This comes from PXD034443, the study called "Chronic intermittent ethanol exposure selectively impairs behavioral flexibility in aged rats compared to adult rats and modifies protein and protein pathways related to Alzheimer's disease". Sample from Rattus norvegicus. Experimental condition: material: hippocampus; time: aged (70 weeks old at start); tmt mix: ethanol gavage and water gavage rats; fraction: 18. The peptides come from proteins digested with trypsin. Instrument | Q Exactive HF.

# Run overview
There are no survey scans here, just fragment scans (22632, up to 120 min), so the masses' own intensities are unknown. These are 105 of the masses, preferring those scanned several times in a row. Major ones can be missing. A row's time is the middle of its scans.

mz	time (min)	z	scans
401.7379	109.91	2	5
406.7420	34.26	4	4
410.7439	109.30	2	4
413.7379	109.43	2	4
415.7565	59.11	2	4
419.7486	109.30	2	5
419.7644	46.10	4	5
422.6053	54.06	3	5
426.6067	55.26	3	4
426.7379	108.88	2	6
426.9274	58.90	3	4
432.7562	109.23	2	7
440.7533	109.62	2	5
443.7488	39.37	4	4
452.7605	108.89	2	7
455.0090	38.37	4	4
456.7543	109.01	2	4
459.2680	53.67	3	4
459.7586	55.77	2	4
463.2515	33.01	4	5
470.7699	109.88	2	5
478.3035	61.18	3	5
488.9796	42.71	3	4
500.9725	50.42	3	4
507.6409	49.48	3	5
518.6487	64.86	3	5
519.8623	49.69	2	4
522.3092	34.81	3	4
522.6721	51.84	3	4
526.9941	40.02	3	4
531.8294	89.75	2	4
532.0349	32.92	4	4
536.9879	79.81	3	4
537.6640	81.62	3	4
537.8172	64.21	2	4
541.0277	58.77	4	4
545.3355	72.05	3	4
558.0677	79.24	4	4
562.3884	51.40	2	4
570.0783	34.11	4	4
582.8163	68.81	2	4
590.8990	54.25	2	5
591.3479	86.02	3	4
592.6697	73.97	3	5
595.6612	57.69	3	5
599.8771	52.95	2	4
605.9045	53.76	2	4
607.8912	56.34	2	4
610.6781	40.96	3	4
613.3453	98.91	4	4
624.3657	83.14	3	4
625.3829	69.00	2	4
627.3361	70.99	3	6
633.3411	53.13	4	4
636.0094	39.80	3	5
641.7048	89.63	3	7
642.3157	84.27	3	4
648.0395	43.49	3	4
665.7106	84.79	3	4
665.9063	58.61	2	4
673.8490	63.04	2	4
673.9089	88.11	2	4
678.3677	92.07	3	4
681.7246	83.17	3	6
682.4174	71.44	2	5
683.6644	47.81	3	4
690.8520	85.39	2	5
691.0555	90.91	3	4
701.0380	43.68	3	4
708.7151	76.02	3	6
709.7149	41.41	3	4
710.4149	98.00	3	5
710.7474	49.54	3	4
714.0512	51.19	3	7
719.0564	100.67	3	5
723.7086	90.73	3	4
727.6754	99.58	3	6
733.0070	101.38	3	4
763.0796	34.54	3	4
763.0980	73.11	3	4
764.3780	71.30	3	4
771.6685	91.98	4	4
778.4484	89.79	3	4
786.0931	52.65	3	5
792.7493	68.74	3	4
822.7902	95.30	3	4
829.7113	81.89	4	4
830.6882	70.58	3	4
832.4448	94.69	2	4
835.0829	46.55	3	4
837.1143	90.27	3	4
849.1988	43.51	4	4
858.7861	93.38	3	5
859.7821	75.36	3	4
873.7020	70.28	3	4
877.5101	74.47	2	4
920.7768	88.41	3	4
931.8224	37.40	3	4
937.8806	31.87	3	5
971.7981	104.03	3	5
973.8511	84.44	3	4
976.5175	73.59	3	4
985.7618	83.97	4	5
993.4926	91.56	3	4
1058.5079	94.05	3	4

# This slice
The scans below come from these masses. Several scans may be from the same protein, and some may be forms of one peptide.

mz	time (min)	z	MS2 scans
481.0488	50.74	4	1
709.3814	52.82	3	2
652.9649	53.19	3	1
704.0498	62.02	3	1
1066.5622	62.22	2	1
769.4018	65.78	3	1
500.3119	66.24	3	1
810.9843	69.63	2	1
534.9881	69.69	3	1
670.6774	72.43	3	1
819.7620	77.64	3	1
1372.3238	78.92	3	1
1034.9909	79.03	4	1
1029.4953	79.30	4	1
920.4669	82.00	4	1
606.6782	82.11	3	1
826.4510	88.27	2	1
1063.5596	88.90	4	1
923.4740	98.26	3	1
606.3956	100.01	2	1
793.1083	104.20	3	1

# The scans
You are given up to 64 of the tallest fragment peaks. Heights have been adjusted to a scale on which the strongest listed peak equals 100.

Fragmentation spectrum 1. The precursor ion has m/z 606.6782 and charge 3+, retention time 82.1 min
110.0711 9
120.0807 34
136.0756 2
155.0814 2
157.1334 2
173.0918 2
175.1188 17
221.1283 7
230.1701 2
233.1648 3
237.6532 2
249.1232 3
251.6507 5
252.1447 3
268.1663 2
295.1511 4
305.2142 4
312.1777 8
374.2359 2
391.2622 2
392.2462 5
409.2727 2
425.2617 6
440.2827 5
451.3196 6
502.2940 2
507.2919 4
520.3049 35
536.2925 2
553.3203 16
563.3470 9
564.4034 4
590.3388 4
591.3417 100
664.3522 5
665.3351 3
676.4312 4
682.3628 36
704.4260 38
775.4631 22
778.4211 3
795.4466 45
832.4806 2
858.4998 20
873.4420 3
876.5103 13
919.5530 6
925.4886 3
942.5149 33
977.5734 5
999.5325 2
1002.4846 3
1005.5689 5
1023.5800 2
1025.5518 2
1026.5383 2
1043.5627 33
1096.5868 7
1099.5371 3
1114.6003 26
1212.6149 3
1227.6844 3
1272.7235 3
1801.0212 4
Call: [+304.2071]-SQALATFLEQLHR
Certainty: 0.99
From: Basement membrane-specific heparan sulfate proteoglycan core protein (Lama1, D4A409)
Peak assignments: 110.0711 imm H, 120.0807 imm F, 155.0814 int. AT-H2O, 173.0918 int. AT, 175.1188 y(1), 221.1283 int. TF-CO, 249.1232 int. TF, 295.1511 y(2)-NH3, 305.2142 intact tag, 312.1777 y(2), 392.2462 b(1), 425.2617 y(3), 502.2940 b(2)-H2O, 520.3049 b(2), 536.2925 y(4)-NH3, 553.3203 y(4), 563.3470 a(3), 591.3417 b(3), 664.3522 y(5)-H2O, 665.3351 y(5)-NH3, 676.4312 a(4), 682.3628 y(5), 704.4260 b(4), 775.4631 b(5), 778.4211 y(6)-NH3, 795.4466 y(6), 858.4998 b(6)-H2O, 876.5103 b(6), 925.4886 y(7)-NH3, 942.5149 y(7), 1005.5689 b(7)-H2O, 1023.5800 b(7), 1025.5518 y(8)-H2O, 1026.5383 y(8)-NH3, 1043.5627 y(8), 1096.5868 y(9)-H2O, 1114.6003 y(9), 1227.6844 y(10)

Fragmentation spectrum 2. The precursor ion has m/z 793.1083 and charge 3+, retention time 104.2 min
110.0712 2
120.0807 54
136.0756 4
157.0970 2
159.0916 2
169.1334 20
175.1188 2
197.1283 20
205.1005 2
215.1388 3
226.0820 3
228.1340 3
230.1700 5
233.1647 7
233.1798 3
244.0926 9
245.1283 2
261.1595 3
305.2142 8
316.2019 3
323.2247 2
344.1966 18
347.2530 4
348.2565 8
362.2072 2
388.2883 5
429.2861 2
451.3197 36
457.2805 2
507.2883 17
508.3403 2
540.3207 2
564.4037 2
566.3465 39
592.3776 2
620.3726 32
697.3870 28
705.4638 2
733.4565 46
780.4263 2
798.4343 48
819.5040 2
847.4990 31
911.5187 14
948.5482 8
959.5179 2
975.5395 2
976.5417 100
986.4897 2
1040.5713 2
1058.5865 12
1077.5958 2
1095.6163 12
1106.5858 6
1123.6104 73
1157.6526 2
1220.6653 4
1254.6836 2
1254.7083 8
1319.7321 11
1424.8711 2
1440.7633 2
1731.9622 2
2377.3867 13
Call: [+304.2071]-W[+15.9949]LLNEFPVFITMDK[+304.2071]
Certainty: 0.90
From: Contactin-1 (Cntn1, Q63198)
Peak assignments: 120.0807 imm F, 159.0916 imm W, 169.1334 int. PV-CO, 197.1283 int. PV, 215.1388 int. IT, 226.0820 int. NE-H2O, 228.1340 int. LN, 233.1647 int. FI-CO, 244.0926 int. NE, 245.1283 int. FP, 261.1595 int. FI, 305.2142 intact tag, 344.1966 int. FPV, 362.2072 int. FIT, 451.3197 y(1), 457.2805 int. PVFI, 507.2883 b(1), 566.3465 y(2), 592.3776 a(2), 620.3726 b(2), 697.3870 y(3), 705.4638 a(3), 733.4565 b(3), 780.4263 y(4)-H2O, 798.4343 y(4), 819.5040 a(4), 847.4990 b(4), 911.5187 y(5), 948.5482 a(5), 959.5179 b(5)-NH3, 976.5417 b(5), 1040.5713 y(6)-H2O, 1058.5865 y(6), 1095.6163 a(6), 1106.5858 b(6)-NH3, 1123.6104 b(6), 1157.6526 y(7), 1220.6653 b(7), 1254.7083 y(8), 1319.7321 b(8)

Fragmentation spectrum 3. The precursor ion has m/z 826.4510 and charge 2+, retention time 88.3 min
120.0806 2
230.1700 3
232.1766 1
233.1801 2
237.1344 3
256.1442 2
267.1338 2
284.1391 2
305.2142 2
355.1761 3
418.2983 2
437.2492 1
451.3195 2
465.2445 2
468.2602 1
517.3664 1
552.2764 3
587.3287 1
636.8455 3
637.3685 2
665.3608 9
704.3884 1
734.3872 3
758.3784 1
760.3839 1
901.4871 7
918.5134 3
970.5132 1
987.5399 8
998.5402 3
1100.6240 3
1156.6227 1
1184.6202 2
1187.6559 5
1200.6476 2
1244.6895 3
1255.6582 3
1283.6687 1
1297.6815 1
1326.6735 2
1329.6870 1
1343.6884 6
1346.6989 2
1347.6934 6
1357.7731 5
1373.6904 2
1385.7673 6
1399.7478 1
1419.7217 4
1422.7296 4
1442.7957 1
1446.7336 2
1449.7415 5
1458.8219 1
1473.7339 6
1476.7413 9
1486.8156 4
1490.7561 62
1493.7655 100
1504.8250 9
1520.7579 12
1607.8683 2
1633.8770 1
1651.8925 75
Call: [+304.2071]-C[+57.0215]SLPRPWALTF
Certainty: 0.99
From: Fructose-bisphosphate aldolase C (Aldoc, P09117)
Peak assignments: 120.0806 imm F, 267.1338 y(2), 305.2142 intact tag, 437.2492 a(1), 465.2445 b(1), 552.2764 b(2), 636.8455 b(8)(2+), 637.3685 a(3), 665.3608 b(3), 734.3872 y(6), 901.4871 b(5)-NH3, 918.5134 b(5), 970.5132 y(8)-NH3, 987.5399 y(8), 998.5402 b(6)-NH3, 1100.6240 y(9), 1184.6202 b(7)-NH3, 1187.6559 y(10), 1255.6582 b(8)-NH3, 1357.7731 a(9), 1385.7673 b(9), 1458.8219 a(10), 1486.8156 b(10), 1651.8925 parent

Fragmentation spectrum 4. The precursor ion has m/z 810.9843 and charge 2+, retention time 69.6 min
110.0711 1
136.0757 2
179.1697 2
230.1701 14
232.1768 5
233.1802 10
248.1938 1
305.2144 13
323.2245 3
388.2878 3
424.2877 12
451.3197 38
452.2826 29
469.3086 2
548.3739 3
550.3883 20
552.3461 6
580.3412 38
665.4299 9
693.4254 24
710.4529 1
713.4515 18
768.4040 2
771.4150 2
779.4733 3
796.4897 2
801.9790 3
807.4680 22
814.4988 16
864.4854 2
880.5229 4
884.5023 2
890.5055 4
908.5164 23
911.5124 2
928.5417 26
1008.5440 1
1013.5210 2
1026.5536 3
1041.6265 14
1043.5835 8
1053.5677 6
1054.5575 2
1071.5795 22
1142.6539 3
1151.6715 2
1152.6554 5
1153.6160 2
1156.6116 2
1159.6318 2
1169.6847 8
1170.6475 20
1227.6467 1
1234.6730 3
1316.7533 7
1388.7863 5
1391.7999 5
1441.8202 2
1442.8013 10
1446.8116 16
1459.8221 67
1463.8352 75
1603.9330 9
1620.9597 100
Call: [+304.2071]-FQINTYVK[+304.2071]
Certainty: 0.99
From: Lysosome membrane protein 2 (Scarb2, P27615)
Peak assignments: 136.0757 imm Y, 305.2144 intact tag, 424.2877 a(1), 451.3197 y(1), 452.2826 b(1), 550.3883 y(2), 552.3461 a(2), 580.3412 b(2), 665.4299 a(3), 693.4254 b(3), 713.4515 y(3), 779.4733 a(4), 796.4897 y(4)-H2O, 801.9790 parent-H2O(2+), 807.4680 b(4), 814.4988 y(4), 880.5229 a(5), 890.5055 b(5)-H2O, 908.5164 b(5), 911.5124 y(5)-NH3, 928.5417 y(5), 1041.6265 y(6), 1043.5835 a(6), 1053.5677 b(6)-H2O, 1054.5575 b(6)-NH3, 1071.5795 b(6), 1142.6539 a(7), 1151.6715 y(7)-H2O, 1153.6160 b(7)-NH3, 1169.6847 y(7), 1170.6475 b(7), 1620.9597 parent

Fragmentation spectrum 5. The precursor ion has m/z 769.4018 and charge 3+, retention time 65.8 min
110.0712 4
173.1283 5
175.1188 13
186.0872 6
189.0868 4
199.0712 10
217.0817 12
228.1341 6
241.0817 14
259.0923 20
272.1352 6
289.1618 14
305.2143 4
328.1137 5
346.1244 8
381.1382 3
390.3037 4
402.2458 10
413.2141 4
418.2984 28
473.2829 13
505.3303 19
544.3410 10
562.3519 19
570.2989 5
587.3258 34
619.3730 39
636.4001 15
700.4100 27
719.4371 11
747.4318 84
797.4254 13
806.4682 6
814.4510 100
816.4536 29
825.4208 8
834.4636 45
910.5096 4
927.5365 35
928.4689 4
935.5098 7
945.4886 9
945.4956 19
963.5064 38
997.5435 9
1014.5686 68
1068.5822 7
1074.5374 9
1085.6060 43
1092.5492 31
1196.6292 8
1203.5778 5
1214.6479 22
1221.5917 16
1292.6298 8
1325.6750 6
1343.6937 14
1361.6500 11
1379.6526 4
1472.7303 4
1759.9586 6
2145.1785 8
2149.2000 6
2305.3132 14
Call: [+304.2071]-LSGGQSEEEASLNLNAINR
Certainty: 0.99
From: Fructose-bisphosphate aldolase C (Aldoc, P09117)
Peak assignments: 175.1188 y(1), 186.0872 int. GQ, 189.0868 int. SE-CO, 199.0712 int. SE-H2O, 217.0817 int. SE, 228.1341 int. LN, 241.0817 int. EE-H2O, 259.0923 int. EE, 272.1352 y(2)-NH3, 289.1618 y(2), 305.2143 intact tag, 328.1137 int. SEE-H2O, 346.1244 int. SEE, 390.3037 a(1), 402.2458 y(3), 413.2141 int. NLNA, 418.2984 b(1), 473.2829 y(4), 505.3303 b(2), 544.3410 b(3)-H2O, 562.3519 b(3), 570.2989 y(5)-NH3, 587.3258 y(5), 619.3730 b(4), 700.4100 y(6), 719.4371 a(5), 747.4318 b(5), 797.4254 y(7)-NH3, 806.4682 a(6), 814.4510 y(7), 816.4536 b(6)-H2O, 834.4636 b(6), 910.5096 y(8)-NH3, 927.5365 y(8), 935.5098 a(7), 945.4956 b(7)-H2O, 963.5064 b(7), 997.5435 y(9)-NH3, 1014.5686 y(9), 1068.5822 y(10)-NH3, 1074.5374 b(8)-H2O, 1085.6060 y(10), 1092.5492 b(8), 1196.6292 y(11)-H2O, 1203.5778 b(9)-H2O, 1214.6479 y(11), 1221.5917 b(9), 1292.6298 b(10), 1325.6750 y(12)-H2O, 1343.6937 y(12), 1361.6500 b(11)-H2O, 1379.6526 b(11), 1472.7303 y(13)

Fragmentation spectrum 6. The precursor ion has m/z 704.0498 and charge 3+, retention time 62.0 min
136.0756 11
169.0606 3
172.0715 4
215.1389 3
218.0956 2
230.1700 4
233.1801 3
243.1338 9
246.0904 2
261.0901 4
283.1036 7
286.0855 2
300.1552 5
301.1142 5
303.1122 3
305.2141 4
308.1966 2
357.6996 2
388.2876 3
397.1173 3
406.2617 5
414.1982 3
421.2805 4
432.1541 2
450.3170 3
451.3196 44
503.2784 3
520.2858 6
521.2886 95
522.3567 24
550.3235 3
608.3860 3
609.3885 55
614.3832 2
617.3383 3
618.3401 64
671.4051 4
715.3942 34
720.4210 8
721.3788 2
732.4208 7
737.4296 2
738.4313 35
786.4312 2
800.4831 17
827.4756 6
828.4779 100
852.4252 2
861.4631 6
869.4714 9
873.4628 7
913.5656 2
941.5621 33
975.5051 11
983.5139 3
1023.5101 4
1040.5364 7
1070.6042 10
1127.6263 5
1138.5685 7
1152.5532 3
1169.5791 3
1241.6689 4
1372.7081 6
Call: [+304.2071]-TDPPIIEGNMESAK[+304.2071]
Certainty: 0.99
From: Contactin-1 (Cntn1, Q63198)
Peak assignments: 172.0715 int. GN, 215.1389 int. IE-CO, 218.0956 int. NM-CO, 243.1338 int. IE, 246.0904 int. NM, 261.0901 int. ME, 283.1036 int. EGN-H2O, 300.1552 int. IEG, 301.1142 int. EGN, 303.1122 int. GNM, 305.2141 intact tag, 308.1966 int. PPI, 406.2617 b(1), 414.1982 int. IEGN, 421.2805 int. PPII, 432.1541 int. EGNM, 451.3196 y(1), 503.2784 b(2)-H2O, 521.2886 b(2), 522.3567 y(2), 550.3235 int. PPIIE, 609.3885 y(3), 618.3401 b(3), 715.3942 b(4), 720.4210 y(4)-H2O, 738.4313 y(4), 786.4312 y(12)-H2O(2+), 800.4831 a(5), 828.4779 b(5), 869.4714 y(5), 913.5656 a(6), 941.5621 b(6), 983.5139 y(6), 1023.5101 y(7)-NH3, 1040.5364 y(7), 1070.6042 b(7), 1127.6263 b(8), 1152.5532 y(8)-NH3, 1169.5791 y(8), 1241.6689 b(9), 1372.7081 b(10)

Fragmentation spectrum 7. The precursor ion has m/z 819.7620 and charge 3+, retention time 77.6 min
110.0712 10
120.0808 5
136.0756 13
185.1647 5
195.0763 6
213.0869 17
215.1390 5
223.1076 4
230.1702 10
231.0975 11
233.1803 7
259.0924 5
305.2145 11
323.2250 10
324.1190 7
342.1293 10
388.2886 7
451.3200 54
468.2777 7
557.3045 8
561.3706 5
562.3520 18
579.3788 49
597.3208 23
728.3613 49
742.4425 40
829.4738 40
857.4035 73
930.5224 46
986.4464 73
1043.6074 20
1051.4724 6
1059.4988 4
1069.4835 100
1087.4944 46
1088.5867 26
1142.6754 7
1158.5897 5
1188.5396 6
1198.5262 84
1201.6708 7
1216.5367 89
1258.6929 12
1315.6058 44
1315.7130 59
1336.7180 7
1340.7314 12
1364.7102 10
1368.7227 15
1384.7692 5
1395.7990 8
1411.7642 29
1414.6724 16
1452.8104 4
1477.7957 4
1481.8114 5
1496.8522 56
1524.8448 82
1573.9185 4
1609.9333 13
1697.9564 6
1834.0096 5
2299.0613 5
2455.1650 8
Call: [+304.2071]-YEMEETEVVITSYQK[+304.2071]
Certainty: 0.99
From: Non-muscle caldesmon (Cald1, Q62736)
Peak assignments: 136.0756 imm Y, 213.0869 int. ET-H2O, 215.1390 int. IT, 231.0975 int. ET, 259.0924 int. EE, 305.2145 intact tag, 451.3200 y(1), 468.2777 b(1), 561.3706 y(2)-H2O, 562.3520 y(2)-NH3, 579.3788 y(2), 597.3208 b(2), 728.3613 b(3), 742.4425 y(3), 829.4738 y(4), 857.4035 b(4), 930.5224 y(5), 986.4464 b(5), 1043.6074 y(6), 1059.4988 a(6), 1069.4835 b(6)-H2O, 1087.4944 b(6), 1142.6754 y(7), 1188.5396 a(7), 1198.5262 b(7)-H2O, 1216.5367 b(7), 1315.6058 b(8), 1414.6724 b(9)

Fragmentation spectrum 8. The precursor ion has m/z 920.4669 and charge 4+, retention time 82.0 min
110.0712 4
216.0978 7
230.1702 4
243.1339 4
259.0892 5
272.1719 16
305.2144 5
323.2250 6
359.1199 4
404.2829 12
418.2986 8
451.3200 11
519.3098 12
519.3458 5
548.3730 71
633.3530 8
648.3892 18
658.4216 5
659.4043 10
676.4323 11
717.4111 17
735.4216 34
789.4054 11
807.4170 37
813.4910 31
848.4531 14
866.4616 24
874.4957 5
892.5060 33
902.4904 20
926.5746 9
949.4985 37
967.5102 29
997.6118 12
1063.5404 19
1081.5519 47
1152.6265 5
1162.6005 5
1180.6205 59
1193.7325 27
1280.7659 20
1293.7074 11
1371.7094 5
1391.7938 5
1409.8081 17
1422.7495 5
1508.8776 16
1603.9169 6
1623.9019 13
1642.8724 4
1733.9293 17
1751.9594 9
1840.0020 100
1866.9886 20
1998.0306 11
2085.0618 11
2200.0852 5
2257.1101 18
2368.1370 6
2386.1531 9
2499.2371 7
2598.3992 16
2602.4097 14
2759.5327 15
Call: [+304.2071]-LTESMTNVLEGDSMDQDVESPVAIHQPK[+304.2071]
Certainty: 0.99
From: G protein-activated inward rectifier potassium channel 2 (Kcnj6, P48550)
Peak assignments: 110.0712 imm H, 216.0978 int. TN, 243.1339 int. LE, 305.2144 intact tag, 359.1199 int. DQD, 418.2986 b(1), 451.3200 y(1), 519.3458 b(2), 548.3730 y(2), 648.3892 b(3), 658.4216 y(3)-H2O, 659.4043 y(3)-NH3, 676.4323 y(3), 717.4111 b(4)-H2O, 735.4216 b(4), 813.4910 y(4), 848.4531 b(5)-H2O, 866.4616 b(5), 926.5746 y(5), 949.4985 b(6)-H2O, 967.5102 b(6), 997.6118 y(6), 1063.5404 b(7)-H2O, 1081.5519 b(7), 1152.6265 a(8), 1162.6005 b(8)-H2O, 1180.6205 b(8), 1193.7325 y(8), 1280.7659 y(9), 1293.7074 b(9), 1391.7938 y(10)-H2O, 1409.8081 y(10), 1422.7495 b(10), 1508.8776 y(11), 1623.9019 y(12), 1751.9594 y(13), 1866.9886 y(14), 1998.0306 y(15), 2085.0618 y(16), 2200.0852 y(17), 2257.1101 y(18), 2368.1370 y(19)-H2O, 2386.1531 y(19), 2499.2371 y(20)

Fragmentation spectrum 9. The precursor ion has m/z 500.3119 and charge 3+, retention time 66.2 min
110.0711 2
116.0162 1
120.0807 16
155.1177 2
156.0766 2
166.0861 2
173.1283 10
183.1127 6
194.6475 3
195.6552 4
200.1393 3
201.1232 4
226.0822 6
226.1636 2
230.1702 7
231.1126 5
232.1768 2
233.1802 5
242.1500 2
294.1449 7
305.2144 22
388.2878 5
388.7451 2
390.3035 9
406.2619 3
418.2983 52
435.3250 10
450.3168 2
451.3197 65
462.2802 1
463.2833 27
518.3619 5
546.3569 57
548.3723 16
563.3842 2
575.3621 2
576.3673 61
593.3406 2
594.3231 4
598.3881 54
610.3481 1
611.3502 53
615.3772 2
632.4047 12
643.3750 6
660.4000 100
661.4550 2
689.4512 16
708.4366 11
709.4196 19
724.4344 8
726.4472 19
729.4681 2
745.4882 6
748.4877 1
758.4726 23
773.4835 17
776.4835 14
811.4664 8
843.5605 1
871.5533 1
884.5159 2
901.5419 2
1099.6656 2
Call: [+304.2071]-LQNIQFK[+304.2071]
Certainty: 0.99
From: Short-chain specific acyl-CoA dehydrogenase, mitochondrial (Acads, P15651)
Peak assignments: 120.0807 imm F, 226.1636 y(1)(2+), 242.1500 int. IQ, 305.2144 intact tag, 390.3035 a(1), 418.2983 b(1), 451.3197 y(1), 518.3619 a(2), 546.3569 b(2), 598.3881 y(2), 632.4047 a(3), 643.3750 b(3)-NH3, 660.4000 b(3), 708.4366 y(3)-H2O, 709.4196 y(3)-NH3, 726.4472 y(3), 745.4882 a(4), 773.4835 b(4), 884.5159 b(5)-NH3, 901.5419 b(5)

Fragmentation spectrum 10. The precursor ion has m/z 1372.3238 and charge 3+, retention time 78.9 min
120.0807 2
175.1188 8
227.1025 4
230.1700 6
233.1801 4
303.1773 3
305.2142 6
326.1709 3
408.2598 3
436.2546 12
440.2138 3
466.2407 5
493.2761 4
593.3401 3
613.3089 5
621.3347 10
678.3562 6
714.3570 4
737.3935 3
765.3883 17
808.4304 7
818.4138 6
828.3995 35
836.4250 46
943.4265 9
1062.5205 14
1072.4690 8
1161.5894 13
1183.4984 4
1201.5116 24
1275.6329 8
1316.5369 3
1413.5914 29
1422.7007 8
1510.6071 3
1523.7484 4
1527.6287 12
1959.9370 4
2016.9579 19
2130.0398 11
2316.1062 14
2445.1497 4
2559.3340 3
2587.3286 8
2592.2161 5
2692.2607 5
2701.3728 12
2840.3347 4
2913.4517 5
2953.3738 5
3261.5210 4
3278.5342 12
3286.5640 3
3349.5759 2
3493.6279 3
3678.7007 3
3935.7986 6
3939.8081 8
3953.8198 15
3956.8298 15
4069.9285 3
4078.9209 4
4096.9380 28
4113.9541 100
Call: [+304.2071]-MGQGSAPEVNFTFEGEIGK[+304.2071]NPDEEDNTFYQR
Certainty: 0.99
From: Latexin (Lxn, Q64361)
Peak assignments: 120.0807 imm F, 175.1188 y(1), 227.1025 int. PE, 303.1773 y(2), 305.2142 intact tag, 326.1709 int. PEV, 408.2598 a(1), 436.2546 b(1), 440.2138 int. PEVN, 466.2407 y(3), 493.2761 b(2), 593.3401 a(3), 613.3089 y(4), 621.3347 b(3), 678.3562 b(4), 714.3570 y(5), 737.3935 a(5), 765.3883 b(5), 808.4304 a(6), 818.4138 b(6)-H2O, 828.3995 y(6), 836.4250 b(6), 943.4265 y(7), 1062.5205 b(8), 1072.4690 y(8), 1161.5894 b(9), 1183.4984 y(9)-H2O, 1201.5116 y(9), 1275.6329 b(10), 1316.5369 y(10), 1413.5914 y(11), 1422.7007 b(11), 1510.6071 y(12)-NH3, 1523.7484 b(12), 1527.6287 y(12), 1959.9370 y(13), 2016.9579 y(14), 2130.0398 y(15), 2316.1062 y(17), 2445.1497 y(18), 2592.2161 y(19), 2840.3347 y(21), 3261.5210 y(25)-H2O

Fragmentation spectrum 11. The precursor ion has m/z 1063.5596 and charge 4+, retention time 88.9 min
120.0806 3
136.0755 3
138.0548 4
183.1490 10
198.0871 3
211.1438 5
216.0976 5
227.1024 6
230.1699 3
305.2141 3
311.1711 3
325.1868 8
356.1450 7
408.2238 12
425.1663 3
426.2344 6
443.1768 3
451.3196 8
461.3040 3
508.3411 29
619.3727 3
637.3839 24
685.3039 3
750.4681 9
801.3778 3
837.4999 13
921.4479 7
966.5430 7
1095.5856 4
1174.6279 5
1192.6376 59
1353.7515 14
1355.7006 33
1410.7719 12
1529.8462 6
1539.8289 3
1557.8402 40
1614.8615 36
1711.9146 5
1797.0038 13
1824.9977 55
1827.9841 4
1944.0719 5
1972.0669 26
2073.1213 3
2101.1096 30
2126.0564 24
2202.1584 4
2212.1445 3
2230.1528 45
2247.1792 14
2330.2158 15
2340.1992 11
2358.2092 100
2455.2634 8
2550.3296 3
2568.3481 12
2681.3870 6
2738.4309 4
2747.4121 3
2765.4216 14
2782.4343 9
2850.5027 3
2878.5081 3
Call: [+304.2071]-GVSEEDK[+304.2071]GFGPIFEEQPINTIYPEESLEGK[+304.2071]
Certainty: 0.99
From: Contactin-1 (Cntn1, Q63198)
Peak assignments: 120.0806 imm F, 136.0755 imm Y, 183.1490 int. PI-CO, 198.0871 int. NT-H2O, 211.1438 int. PI, 216.0976 int. NT, 227.1024 int. PE, 305.2141 intact tag, 325.1868 int. PIN, 356.1450 int. PEE, 426.2344 int. PINT, 443.1768 int. PEES, 451.3196 y(1), 461.3040 b(2), 508.3411 y(2), 619.3727 y(3)-H2O, 637.3839 y(3), 685.3039 int. PEESLE, 750.4681 y(4), 837.4999 y(5), 921.4479 b(6), 966.5430 y(6), 1095.5856 y(7), 1174.6279 y(8)-H2O, 1192.6376 y(8), 1353.7515 b(7), 1355.7006 y(9), 1410.7719 b(8), 1529.8462 a(9), 1539.8289 b(9)-H2O, 1557.8402 b(9), 1614.8615 b(10), 1711.9146 b(11), 1797.0038 a(12), 1824.9977 b(12), 1944.0719 a(13), 1972.0669 b(13), 2073.1213 a(14), 2101.1096 b(14), 2202.1584 a(15), 2212.1445 b(15)-H2O, 2230.1528 b(15), 2330.2158 a(16), 2340.1992 b(16)-H2O, 2358.2092 b(16), 2455.2634 b(17), 2550.3296 b(18)-H2O, 2568.3481 b(18), 2765.4216 b(20)-H2O, 2878.5081 b(21)-H2O

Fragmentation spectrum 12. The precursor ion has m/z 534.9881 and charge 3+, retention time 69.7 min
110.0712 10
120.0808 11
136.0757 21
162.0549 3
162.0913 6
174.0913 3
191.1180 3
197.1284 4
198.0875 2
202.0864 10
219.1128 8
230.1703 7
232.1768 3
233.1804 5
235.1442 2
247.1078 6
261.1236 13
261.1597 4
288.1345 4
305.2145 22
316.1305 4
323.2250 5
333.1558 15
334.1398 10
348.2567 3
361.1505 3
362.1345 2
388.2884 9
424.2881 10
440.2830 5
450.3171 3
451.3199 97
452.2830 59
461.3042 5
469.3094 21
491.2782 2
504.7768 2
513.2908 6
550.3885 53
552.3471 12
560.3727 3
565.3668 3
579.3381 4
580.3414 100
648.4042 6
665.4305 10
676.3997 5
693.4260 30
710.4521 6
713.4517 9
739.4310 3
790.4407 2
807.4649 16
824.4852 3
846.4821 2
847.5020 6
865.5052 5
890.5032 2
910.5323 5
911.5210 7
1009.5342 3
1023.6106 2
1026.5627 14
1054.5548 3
Compared with scan 4, the neutral mass is about 18.01 Da lighter. Recurring here: that scan's b(1), b(2), b(3), b(4), y(1), y(2) and y(3). Shifted by that mass: that scan's b(5) to 890.5032, y(5) to 910.5323, y(6) to 1023.6106.
Call: [+304.2071]-FQINT[-18.0106]YVK[+304.2071]
Certainty: 0.90
From: Lysosome membrane protein 2 (Scarb2, P27615)
Peak assignments: 120.0808 imm F, 136.0757 imm Y, 198.0875 int. NT[-18.0106], 219.1128 int. T[-18.0106]Y-CO, 247.1078 int. T[-18.0106]Y, 305.2145 intact tag, 361.1505 int. NT[-18.0106]Y, 424.2881 a(1), 451.3199 y(1), 452.2830 b(1), 550.3885 y(2), 552.3471 a(2), 580.3414 b(2), 665.4305 a(3), 676.3997 b(3)-NH3, 693.4260 b(3), 713.4517 y(3), 790.4407 b(4)-NH3, 807.4649 b(4), 890.5032 b(5), 910.5323 y(5), 1023.6106 y(6)

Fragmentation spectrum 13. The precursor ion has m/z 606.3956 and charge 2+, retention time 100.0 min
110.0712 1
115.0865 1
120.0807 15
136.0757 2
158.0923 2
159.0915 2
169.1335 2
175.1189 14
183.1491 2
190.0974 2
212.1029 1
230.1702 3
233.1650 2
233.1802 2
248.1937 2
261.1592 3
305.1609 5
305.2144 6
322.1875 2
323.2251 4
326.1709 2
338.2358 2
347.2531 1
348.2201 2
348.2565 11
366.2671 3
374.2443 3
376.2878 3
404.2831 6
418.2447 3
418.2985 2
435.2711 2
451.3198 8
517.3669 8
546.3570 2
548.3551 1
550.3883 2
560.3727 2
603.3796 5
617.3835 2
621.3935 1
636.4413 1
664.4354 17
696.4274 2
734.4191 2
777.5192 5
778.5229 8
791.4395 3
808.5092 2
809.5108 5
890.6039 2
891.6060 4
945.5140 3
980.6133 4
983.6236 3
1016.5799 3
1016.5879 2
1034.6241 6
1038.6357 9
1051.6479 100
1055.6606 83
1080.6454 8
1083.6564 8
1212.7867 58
Call: [+304.2071]-VLFILFR
Certainty: 0.99
From: WD repeat-containing protein 81 (Wdr81, D4A929)
Peak assignments: 120.0807 imm F, 158.0923 y(1)-NH3, 175.1189 y(1), 305.1609 y(2)-NH3, 305.2144 intact tag, 322.1875 y(2), 376.2878 a(1), 404.2831 b(1), 418.2447 y(3)-NH3, 435.2711 y(3), 517.3669 b(2), 548.3551 y(4), 636.4413 a(3), 664.4354 b(3), 777.5192 b(4), 808.5092 y(6), 890.6039 b(5)

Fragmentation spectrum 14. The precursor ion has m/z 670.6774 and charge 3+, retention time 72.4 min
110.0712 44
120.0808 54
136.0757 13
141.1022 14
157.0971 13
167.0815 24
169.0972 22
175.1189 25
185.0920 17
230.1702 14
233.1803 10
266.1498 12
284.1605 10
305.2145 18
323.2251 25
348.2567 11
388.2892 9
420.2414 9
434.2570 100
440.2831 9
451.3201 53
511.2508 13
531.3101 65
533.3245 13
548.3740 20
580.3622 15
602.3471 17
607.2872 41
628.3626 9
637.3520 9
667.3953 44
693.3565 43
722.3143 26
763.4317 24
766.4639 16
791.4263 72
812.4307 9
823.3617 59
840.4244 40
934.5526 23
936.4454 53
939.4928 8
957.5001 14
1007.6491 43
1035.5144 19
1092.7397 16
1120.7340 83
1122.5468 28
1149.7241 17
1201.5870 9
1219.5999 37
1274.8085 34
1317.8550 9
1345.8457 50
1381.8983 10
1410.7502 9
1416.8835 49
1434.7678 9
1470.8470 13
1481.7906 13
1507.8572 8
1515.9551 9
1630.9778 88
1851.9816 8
Call: [+304.2071]-EPPYPSVLTDATMER
Certainty: 0.99
From: Pleckstrin homology domain-containing family M member 2 (Plekhm2, D4A932)
Peak assignments: 136.0757 imm Y, 175.1189 y(1), 266.1498 int. PSV-H2O, 284.1605 int. PSV, 305.2145 intact tag, 434.2570 b(1), 531.3101 b(2), 607.2872 y(5), 628.3626 b(3), 722.3143 y(6), 763.4317 a(4), 791.4263 b(4), 823.3617 y(7), 936.4454 y(8), 957.5001 b(6)-H2O, 1035.5144 y(9), 1122.5468 y(10), 1201.5870 y(11)-H2O, 1219.5999 y(11)

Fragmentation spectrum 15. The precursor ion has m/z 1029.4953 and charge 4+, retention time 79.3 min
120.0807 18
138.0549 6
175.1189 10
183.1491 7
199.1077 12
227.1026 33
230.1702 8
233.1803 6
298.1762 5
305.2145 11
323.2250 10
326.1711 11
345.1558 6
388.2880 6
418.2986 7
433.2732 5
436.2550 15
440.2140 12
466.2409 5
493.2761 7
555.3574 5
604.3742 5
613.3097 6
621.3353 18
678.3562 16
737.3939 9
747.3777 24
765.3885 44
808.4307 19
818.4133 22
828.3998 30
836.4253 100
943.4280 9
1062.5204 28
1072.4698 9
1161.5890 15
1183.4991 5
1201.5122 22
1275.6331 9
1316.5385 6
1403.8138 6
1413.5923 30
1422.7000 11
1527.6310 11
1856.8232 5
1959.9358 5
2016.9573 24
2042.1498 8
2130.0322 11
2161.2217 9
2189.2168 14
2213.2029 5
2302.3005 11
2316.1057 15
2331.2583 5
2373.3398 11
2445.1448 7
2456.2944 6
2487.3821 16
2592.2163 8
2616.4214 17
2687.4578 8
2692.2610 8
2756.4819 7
The same neutral mass as scan 10, in a different charge state and at about the same time. Shared peaks include that scan's y(11), y(12), y(13), y(14), y(15), y(17), y(18) and y(19).
Call: [+304.2071]-MGQGSAPEVNFTFEGEIGK[+304.2071]NPDEEDNTFYQR
Certainty: 0.99
From: Latexin (Lxn, Q64361)
Peak assignments: 120.0807 imm F, 175.1189 y(1), 199.1077 int. PE-CO, 227.1026 int. PE, 305.2145 intact tag, 326.1711 int. PEV, 436.2550 b(1), 440.2140 int. PEVN, 466.2409 y(3), 493.2761 b(2), 604.3742 int. GK[+304.2071]N, 613.3097 y(4), 621.3353 b(3), 678.3562 b(4), 737.3939 a(5), 747.3777 b(5)-H2O, 765.3885 b(5), 808.4307 a(6), 818.4133 b(6)-H2O, 828.3998 y(6), 836.4253 b(6), 943.4280 y(7), 1062.5204 b(8), 1072.4698 y(8), 1161.5890 b(9), 1183.4991 y(9)-H2O, 1201.5122 y(9), 1275.6331 b(10), 1316.5385 y(10), 1413.5923 y(11), 1422.7000 b(11), 1527.6310 y(12), 1959.9358 y(13), 2016.9573 y(14), 2130.0322 y(15), 2316.1057 y(17), 2445.1448 y(18), 2592.2163 y(19)

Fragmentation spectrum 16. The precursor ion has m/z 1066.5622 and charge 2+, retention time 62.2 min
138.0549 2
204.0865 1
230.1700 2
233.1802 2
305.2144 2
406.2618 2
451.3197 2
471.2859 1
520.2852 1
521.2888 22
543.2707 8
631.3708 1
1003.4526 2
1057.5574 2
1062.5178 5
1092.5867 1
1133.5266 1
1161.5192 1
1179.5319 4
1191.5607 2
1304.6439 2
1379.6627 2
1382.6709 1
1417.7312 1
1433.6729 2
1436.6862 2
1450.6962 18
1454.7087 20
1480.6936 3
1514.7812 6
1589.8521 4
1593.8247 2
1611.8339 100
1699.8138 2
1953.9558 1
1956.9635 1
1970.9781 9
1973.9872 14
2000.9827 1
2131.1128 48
Against scan 6, the neutral mass is about 21.98 Da heavier. Recurring here: scan 6's b(1), b(2) and y(1). Moved by the same mass: scan 6's b(7) to 1092.5867, y(8) to 1191.5607.
Call: [+304.2071]-TDPPIIEGNMESAK[+304.2071] with a sodium ion in place of a proton (+21.982 Da) (unlocalised)
Certainty: 0.90
From: Contactin-1 (Cntn1, Q63198)
Peak assignments: 305.2144 intact tag, 406.2618 b(1), 451.3197 y(1), 521.2888 b(2), 1057.5574 parent-H2O(2+), 1092.5867 b(7), 1191.5607 y(8), 1304.6439 y(9), 1417.7312 y(10), 1514.7812 y(11), 1593.8247 y(12)-H2O, 1611.8339 y(12)

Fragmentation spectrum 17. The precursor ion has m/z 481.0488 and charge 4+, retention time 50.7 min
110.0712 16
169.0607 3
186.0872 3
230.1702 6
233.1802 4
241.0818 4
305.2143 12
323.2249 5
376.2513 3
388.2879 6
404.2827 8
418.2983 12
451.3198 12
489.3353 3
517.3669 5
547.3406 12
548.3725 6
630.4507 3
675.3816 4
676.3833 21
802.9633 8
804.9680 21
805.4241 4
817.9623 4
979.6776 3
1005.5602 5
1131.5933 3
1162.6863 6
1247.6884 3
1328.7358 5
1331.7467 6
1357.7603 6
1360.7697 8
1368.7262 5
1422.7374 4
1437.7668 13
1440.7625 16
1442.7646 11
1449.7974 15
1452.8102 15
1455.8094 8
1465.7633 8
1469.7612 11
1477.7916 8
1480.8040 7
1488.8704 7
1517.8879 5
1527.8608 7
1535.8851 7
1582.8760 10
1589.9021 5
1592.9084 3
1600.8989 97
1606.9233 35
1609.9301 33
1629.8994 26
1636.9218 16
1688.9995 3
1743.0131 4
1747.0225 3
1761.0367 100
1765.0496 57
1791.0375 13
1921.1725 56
Call: [+304.2071]-VIIEC[+57.0215]K[+304.2071]PK[+304.2071] and a sodium ion in place of a proton (+21.982 Da), position not fixed by the fragments
Certainty: 0.40
From: Contactin-1 (Cntn1, Q63198), if the peptide is right
Peak assignments: 305.2143 intact tag, 404.2827 b(1), 451.3198 y(1), 517.3669 b(2), 548.3725 y(2), 630.4507 b(3), 1517.8879 y(7), 1921.1725 parent

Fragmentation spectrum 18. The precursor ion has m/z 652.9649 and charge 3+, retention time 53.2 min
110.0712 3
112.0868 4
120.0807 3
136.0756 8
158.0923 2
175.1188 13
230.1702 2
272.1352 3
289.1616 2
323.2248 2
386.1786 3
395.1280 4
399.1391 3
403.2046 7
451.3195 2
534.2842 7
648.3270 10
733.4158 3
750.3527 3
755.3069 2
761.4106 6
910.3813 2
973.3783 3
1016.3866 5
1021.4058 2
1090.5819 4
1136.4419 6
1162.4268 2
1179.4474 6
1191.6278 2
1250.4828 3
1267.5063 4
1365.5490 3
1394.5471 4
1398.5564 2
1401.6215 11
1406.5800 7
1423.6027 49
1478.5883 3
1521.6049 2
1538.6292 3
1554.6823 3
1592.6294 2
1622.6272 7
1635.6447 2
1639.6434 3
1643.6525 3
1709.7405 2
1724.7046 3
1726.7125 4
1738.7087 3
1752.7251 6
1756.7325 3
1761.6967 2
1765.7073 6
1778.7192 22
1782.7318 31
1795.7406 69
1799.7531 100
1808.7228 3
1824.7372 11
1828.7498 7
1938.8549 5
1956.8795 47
Call: no peptide assigned

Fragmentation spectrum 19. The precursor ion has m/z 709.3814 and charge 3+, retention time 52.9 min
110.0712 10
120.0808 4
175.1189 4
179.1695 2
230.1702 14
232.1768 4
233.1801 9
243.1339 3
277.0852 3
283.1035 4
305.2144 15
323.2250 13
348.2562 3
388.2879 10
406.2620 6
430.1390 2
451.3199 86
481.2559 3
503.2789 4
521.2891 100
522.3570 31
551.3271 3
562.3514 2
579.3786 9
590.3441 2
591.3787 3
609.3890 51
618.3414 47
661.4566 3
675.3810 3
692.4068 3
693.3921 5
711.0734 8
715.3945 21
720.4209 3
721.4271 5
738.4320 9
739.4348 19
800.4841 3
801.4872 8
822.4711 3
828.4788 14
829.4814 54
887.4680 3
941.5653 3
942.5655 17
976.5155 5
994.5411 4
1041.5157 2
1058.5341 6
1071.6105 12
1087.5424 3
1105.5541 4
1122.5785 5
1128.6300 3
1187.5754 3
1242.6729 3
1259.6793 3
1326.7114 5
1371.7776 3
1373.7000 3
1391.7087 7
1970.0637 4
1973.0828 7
Compared with scan 6, this peptide measures about 15.99 Da heavier. The peaks in common include that scan's b(3), b(4), b(5), b(6), y(1), y(2), y(3) and y(4).
Call: [+304.2071]-TDPPIIEGNM[+15.9949]ESAK[+304.2071]
Certainty: 0.99
From: Contactin-1 (Cntn1, Q63198)
Peak assignments: 243.1339 int. IE, 277.0852 int. M[+15.9949]E, 305.2144 intact tag, 406.2620 b(1), 451.3199 y(1), 503.2789 b(2)-H2O, 521.2891 b(2), 522.3570 y(2), 590.3441 a(3), 591.3787 y(3)-H2O, 609.3890 y(3), 618.3414 b(3), 715.3945 b(4), 720.4209 y(4)-H2O, 738.4320 y(4), 800.4841 a(5), 828.4788 b(5), 941.5653 b(6)

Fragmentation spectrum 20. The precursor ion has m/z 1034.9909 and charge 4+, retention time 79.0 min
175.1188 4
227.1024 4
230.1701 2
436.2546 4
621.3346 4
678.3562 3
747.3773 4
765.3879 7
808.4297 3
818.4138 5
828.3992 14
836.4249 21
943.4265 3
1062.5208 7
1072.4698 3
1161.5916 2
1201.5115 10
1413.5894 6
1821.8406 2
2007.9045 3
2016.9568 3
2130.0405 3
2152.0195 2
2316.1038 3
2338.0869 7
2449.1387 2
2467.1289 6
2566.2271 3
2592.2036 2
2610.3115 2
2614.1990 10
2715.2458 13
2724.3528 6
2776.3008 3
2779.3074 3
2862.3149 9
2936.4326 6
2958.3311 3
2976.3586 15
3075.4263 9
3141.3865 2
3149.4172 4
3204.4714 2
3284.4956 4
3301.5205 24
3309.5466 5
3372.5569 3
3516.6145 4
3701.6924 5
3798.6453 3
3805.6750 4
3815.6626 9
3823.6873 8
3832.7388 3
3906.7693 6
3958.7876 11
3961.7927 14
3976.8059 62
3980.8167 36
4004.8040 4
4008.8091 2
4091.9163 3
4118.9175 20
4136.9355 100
Compared with scan 15, the neutral mass is about 21.98 Da heavier. Recurring here: that scan's y(6), y(7), y(8), y(9), y(11), y(14), y(15) and y(17). Moved by the same mass: that scan's y(18) to 2467.1289, y(19) to 2614.1990.
Call: [+304.2071]-MGQGSAPEVNFTFEGEIGK[+304.2071]NPDEEDNTFYQR plus a sodium ion in place of a proton (+21.982 Da), site not determined
Certainty: 0.90
From: Latexin (Lxn, Q64361)
Peak assignments: 175.1188 y(1), 227.1024 int. PE, 436.2546 b(1), 621.3346 b(3), 678.3562 b(4), 747.3773 b(5)-H2O, 765.3879 b(5), 808.4297 a(6), 818.4138 b(6)-H2O, 828.3992 y(6), 836.4249 b(6), 943.4265 y(7), 1062.5208 b(8), 1072.4698 y(8), 1161.5916 b(9), 1201.5115 y(9), 1413.5894 y(11), 1821.8406 b(14), 2007.9045 b(16), 2016.9568 y(14), 2130.0405 y(15), 2316.1038 y(17), 2449.1387 y(18)-H2O, 2467.1289 y(18), 2610.3115 b(19), 2614.1990 y(19), 2715.2458 y(20), 2724.3528 b(20), 2862.3149 y(21), 2936.4326 b(22), 2958.3311 y(22)-H2O, 2976.3586 y(22), 3075.4263 y(23), 3204.4714 y(24), 3284.4956 y(25)-NH3, 3301.5205 y(25), 3309.5466 b(25), 3372.5569 y(26), 3516.6145 y(28), 3701.6924 y(30), 4136.9355 parent

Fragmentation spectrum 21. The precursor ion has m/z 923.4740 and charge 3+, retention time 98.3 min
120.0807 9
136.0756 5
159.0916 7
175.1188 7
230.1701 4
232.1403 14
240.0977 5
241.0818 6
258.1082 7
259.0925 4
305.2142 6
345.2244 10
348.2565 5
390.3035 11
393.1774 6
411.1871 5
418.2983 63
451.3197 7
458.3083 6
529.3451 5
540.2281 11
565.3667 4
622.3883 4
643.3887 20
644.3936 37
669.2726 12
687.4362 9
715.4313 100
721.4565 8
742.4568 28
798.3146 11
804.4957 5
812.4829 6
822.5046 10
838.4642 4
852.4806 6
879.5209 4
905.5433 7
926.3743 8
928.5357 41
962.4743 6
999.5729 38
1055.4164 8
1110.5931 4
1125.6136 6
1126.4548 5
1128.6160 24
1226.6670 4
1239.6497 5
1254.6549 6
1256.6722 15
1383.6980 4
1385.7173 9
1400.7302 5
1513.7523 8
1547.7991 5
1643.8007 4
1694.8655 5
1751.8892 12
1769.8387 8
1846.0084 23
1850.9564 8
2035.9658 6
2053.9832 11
Call: [+304.2071]-LPEAPPSEEEEQEAWVNALLGR
Certainty: 0.99
From: Testis expressed 2 (Tex2, G3V9L1)
Peak assignments: 159.0916 imm W, 175.1188 y(1), 232.1403 y(2), 240.0977 int. EQ-H2O, 241.0818 int. EE-H2O, 258.1082 int. EQ, 259.0925 int. EE, 305.2142 intact tag, 345.2244 y(3), 390.3035 a(1), 411.1871 int. PPSE, 418.2983 b(1), 458.3083 y(4), 529.3451 y(5), 540.2281 int. PPSEE, 643.3887 y(6), 644.3936 b(3), 669.2726 int. PPSEEE, 687.4362 a(4), 715.4313 b(4), 742.4568 y(7), 812.4829 b(5), 928.5357 y(8), 999.5729 y(9), 1125.6136 b(8), 1128.6160 y(10), 1239.6497 y(11)-NH3, 1254.6549 b(9), 1256.6722 y(11), 1383.6980 b(10), 1385.7173 y(12), 1643.8007 y(14), 1769.8387 b(13), 2035.9658 y(18)-H2O, 2053.9832 y(18)

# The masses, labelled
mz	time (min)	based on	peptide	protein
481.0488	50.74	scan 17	[+304.2071]-VIIEC[+57.0215]K[+304.2071]PK[+304.2071], carrying a sodium ion in place of a proton (+21.982 Da) at an undetermined site (only a guess)	Cntn1, if the peptide is right
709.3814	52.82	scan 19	[+304.2071]-TDPPIIEGNM[+15.9949]ESAK[+304.2071]	Cntn1
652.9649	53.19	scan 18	unassigned	-
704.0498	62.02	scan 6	[+304.2071]-TDPPIIEGNMESAK[+304.2071]	Cntn1
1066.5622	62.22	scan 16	[+304.2071]-TDPPIIEGNMESAK[+304.2071], carrying a sodium ion in place of a proton (+21.982 Da) at an undetermined site	Cntn1
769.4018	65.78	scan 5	[+304.2071]-LSGGQSEEEASLNLNAINR	Aldoc
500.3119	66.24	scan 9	[+304.2071]-LQNIQFK[+304.2071]	Acads
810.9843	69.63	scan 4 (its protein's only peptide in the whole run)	[+304.2071]-FQINTYVK[+304.2071]	Scarb2 (rests on one peptide)
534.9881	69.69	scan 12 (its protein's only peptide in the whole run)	[+304.2071]-FQINT[-18.0106]YVK[+304.2071]	Scarb2 (rests on one peptide)
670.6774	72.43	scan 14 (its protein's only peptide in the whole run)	[+304.2071]-EPPYPSVLTDATMER	Plekhm2 (rests on one peptide)
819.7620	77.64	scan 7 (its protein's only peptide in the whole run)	[+304.2071]-YEMEETEVVITSYQK[+304.2071]	Cald1 (rests on one peptide)
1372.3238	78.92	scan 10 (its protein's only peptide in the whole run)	[+304.2071]-MGQGSAPEVNFTFEGEIGK[+304.2071]NPDEEDNTFYQR	Lxn (rests on one peptide)
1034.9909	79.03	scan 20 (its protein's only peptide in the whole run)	[+304.2071]-MGQGSAPEVNFTFEGEIGK[+304.2071]NPDEEDNTFYQR with a sodium ion in place of a proton (+21.982 Da) (unlocalised)	Lxn (rests on one peptide)
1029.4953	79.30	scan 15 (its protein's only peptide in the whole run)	[+304.2071]-MGQGSAPEVNFTFEGEIGK[+304.2071]NPDEEDNTFYQR	Lxn (rests on one peptide)
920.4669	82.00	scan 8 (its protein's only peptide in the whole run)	[+304.2071]-LTESMTNVLEGDSMDQDVESPVAIHQPK[+304.2071]	Kcnj6 (rests on one peptide)
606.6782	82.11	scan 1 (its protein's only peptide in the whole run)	[+304.2071]-SQALATFLEQLHR	Lama1 (rests on one peptide)
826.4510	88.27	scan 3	[+304.2071]-C[+57.0215]SLPRPWALTF	Aldoc
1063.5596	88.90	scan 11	[+304.2071]-GVSEEDK[+304.2071]GFGPIFEEQPINTIYPEESLEGK[+304.2071]	Cntn1
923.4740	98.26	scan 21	[+304.2071]-LPEAPPSEEEEQEAWVNALLGR	Tex2
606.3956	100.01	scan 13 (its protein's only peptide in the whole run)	[+304.2071]-VLFILFR	Wdr81 (rests on one peptide)
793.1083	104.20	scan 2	[+304.2071]-W[+15.9949]LLNEFPVFITMDK[+304.2071]	Cntn1

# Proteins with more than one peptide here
- Scans 2, 6, 11, 16 and 19: 3 peptides of Contactin-1 (Cntn1, Q63198). These scans cover residues 31-60, 172-185 and 656-669 of its 1021 residues. Scan 17 may belong here too.
- Scans 3 and 5: 2 peptides of Fructose-bisphosphate aldolase C (Aldoc, P09117). These scans cover residues 271-300 of its 363 residues.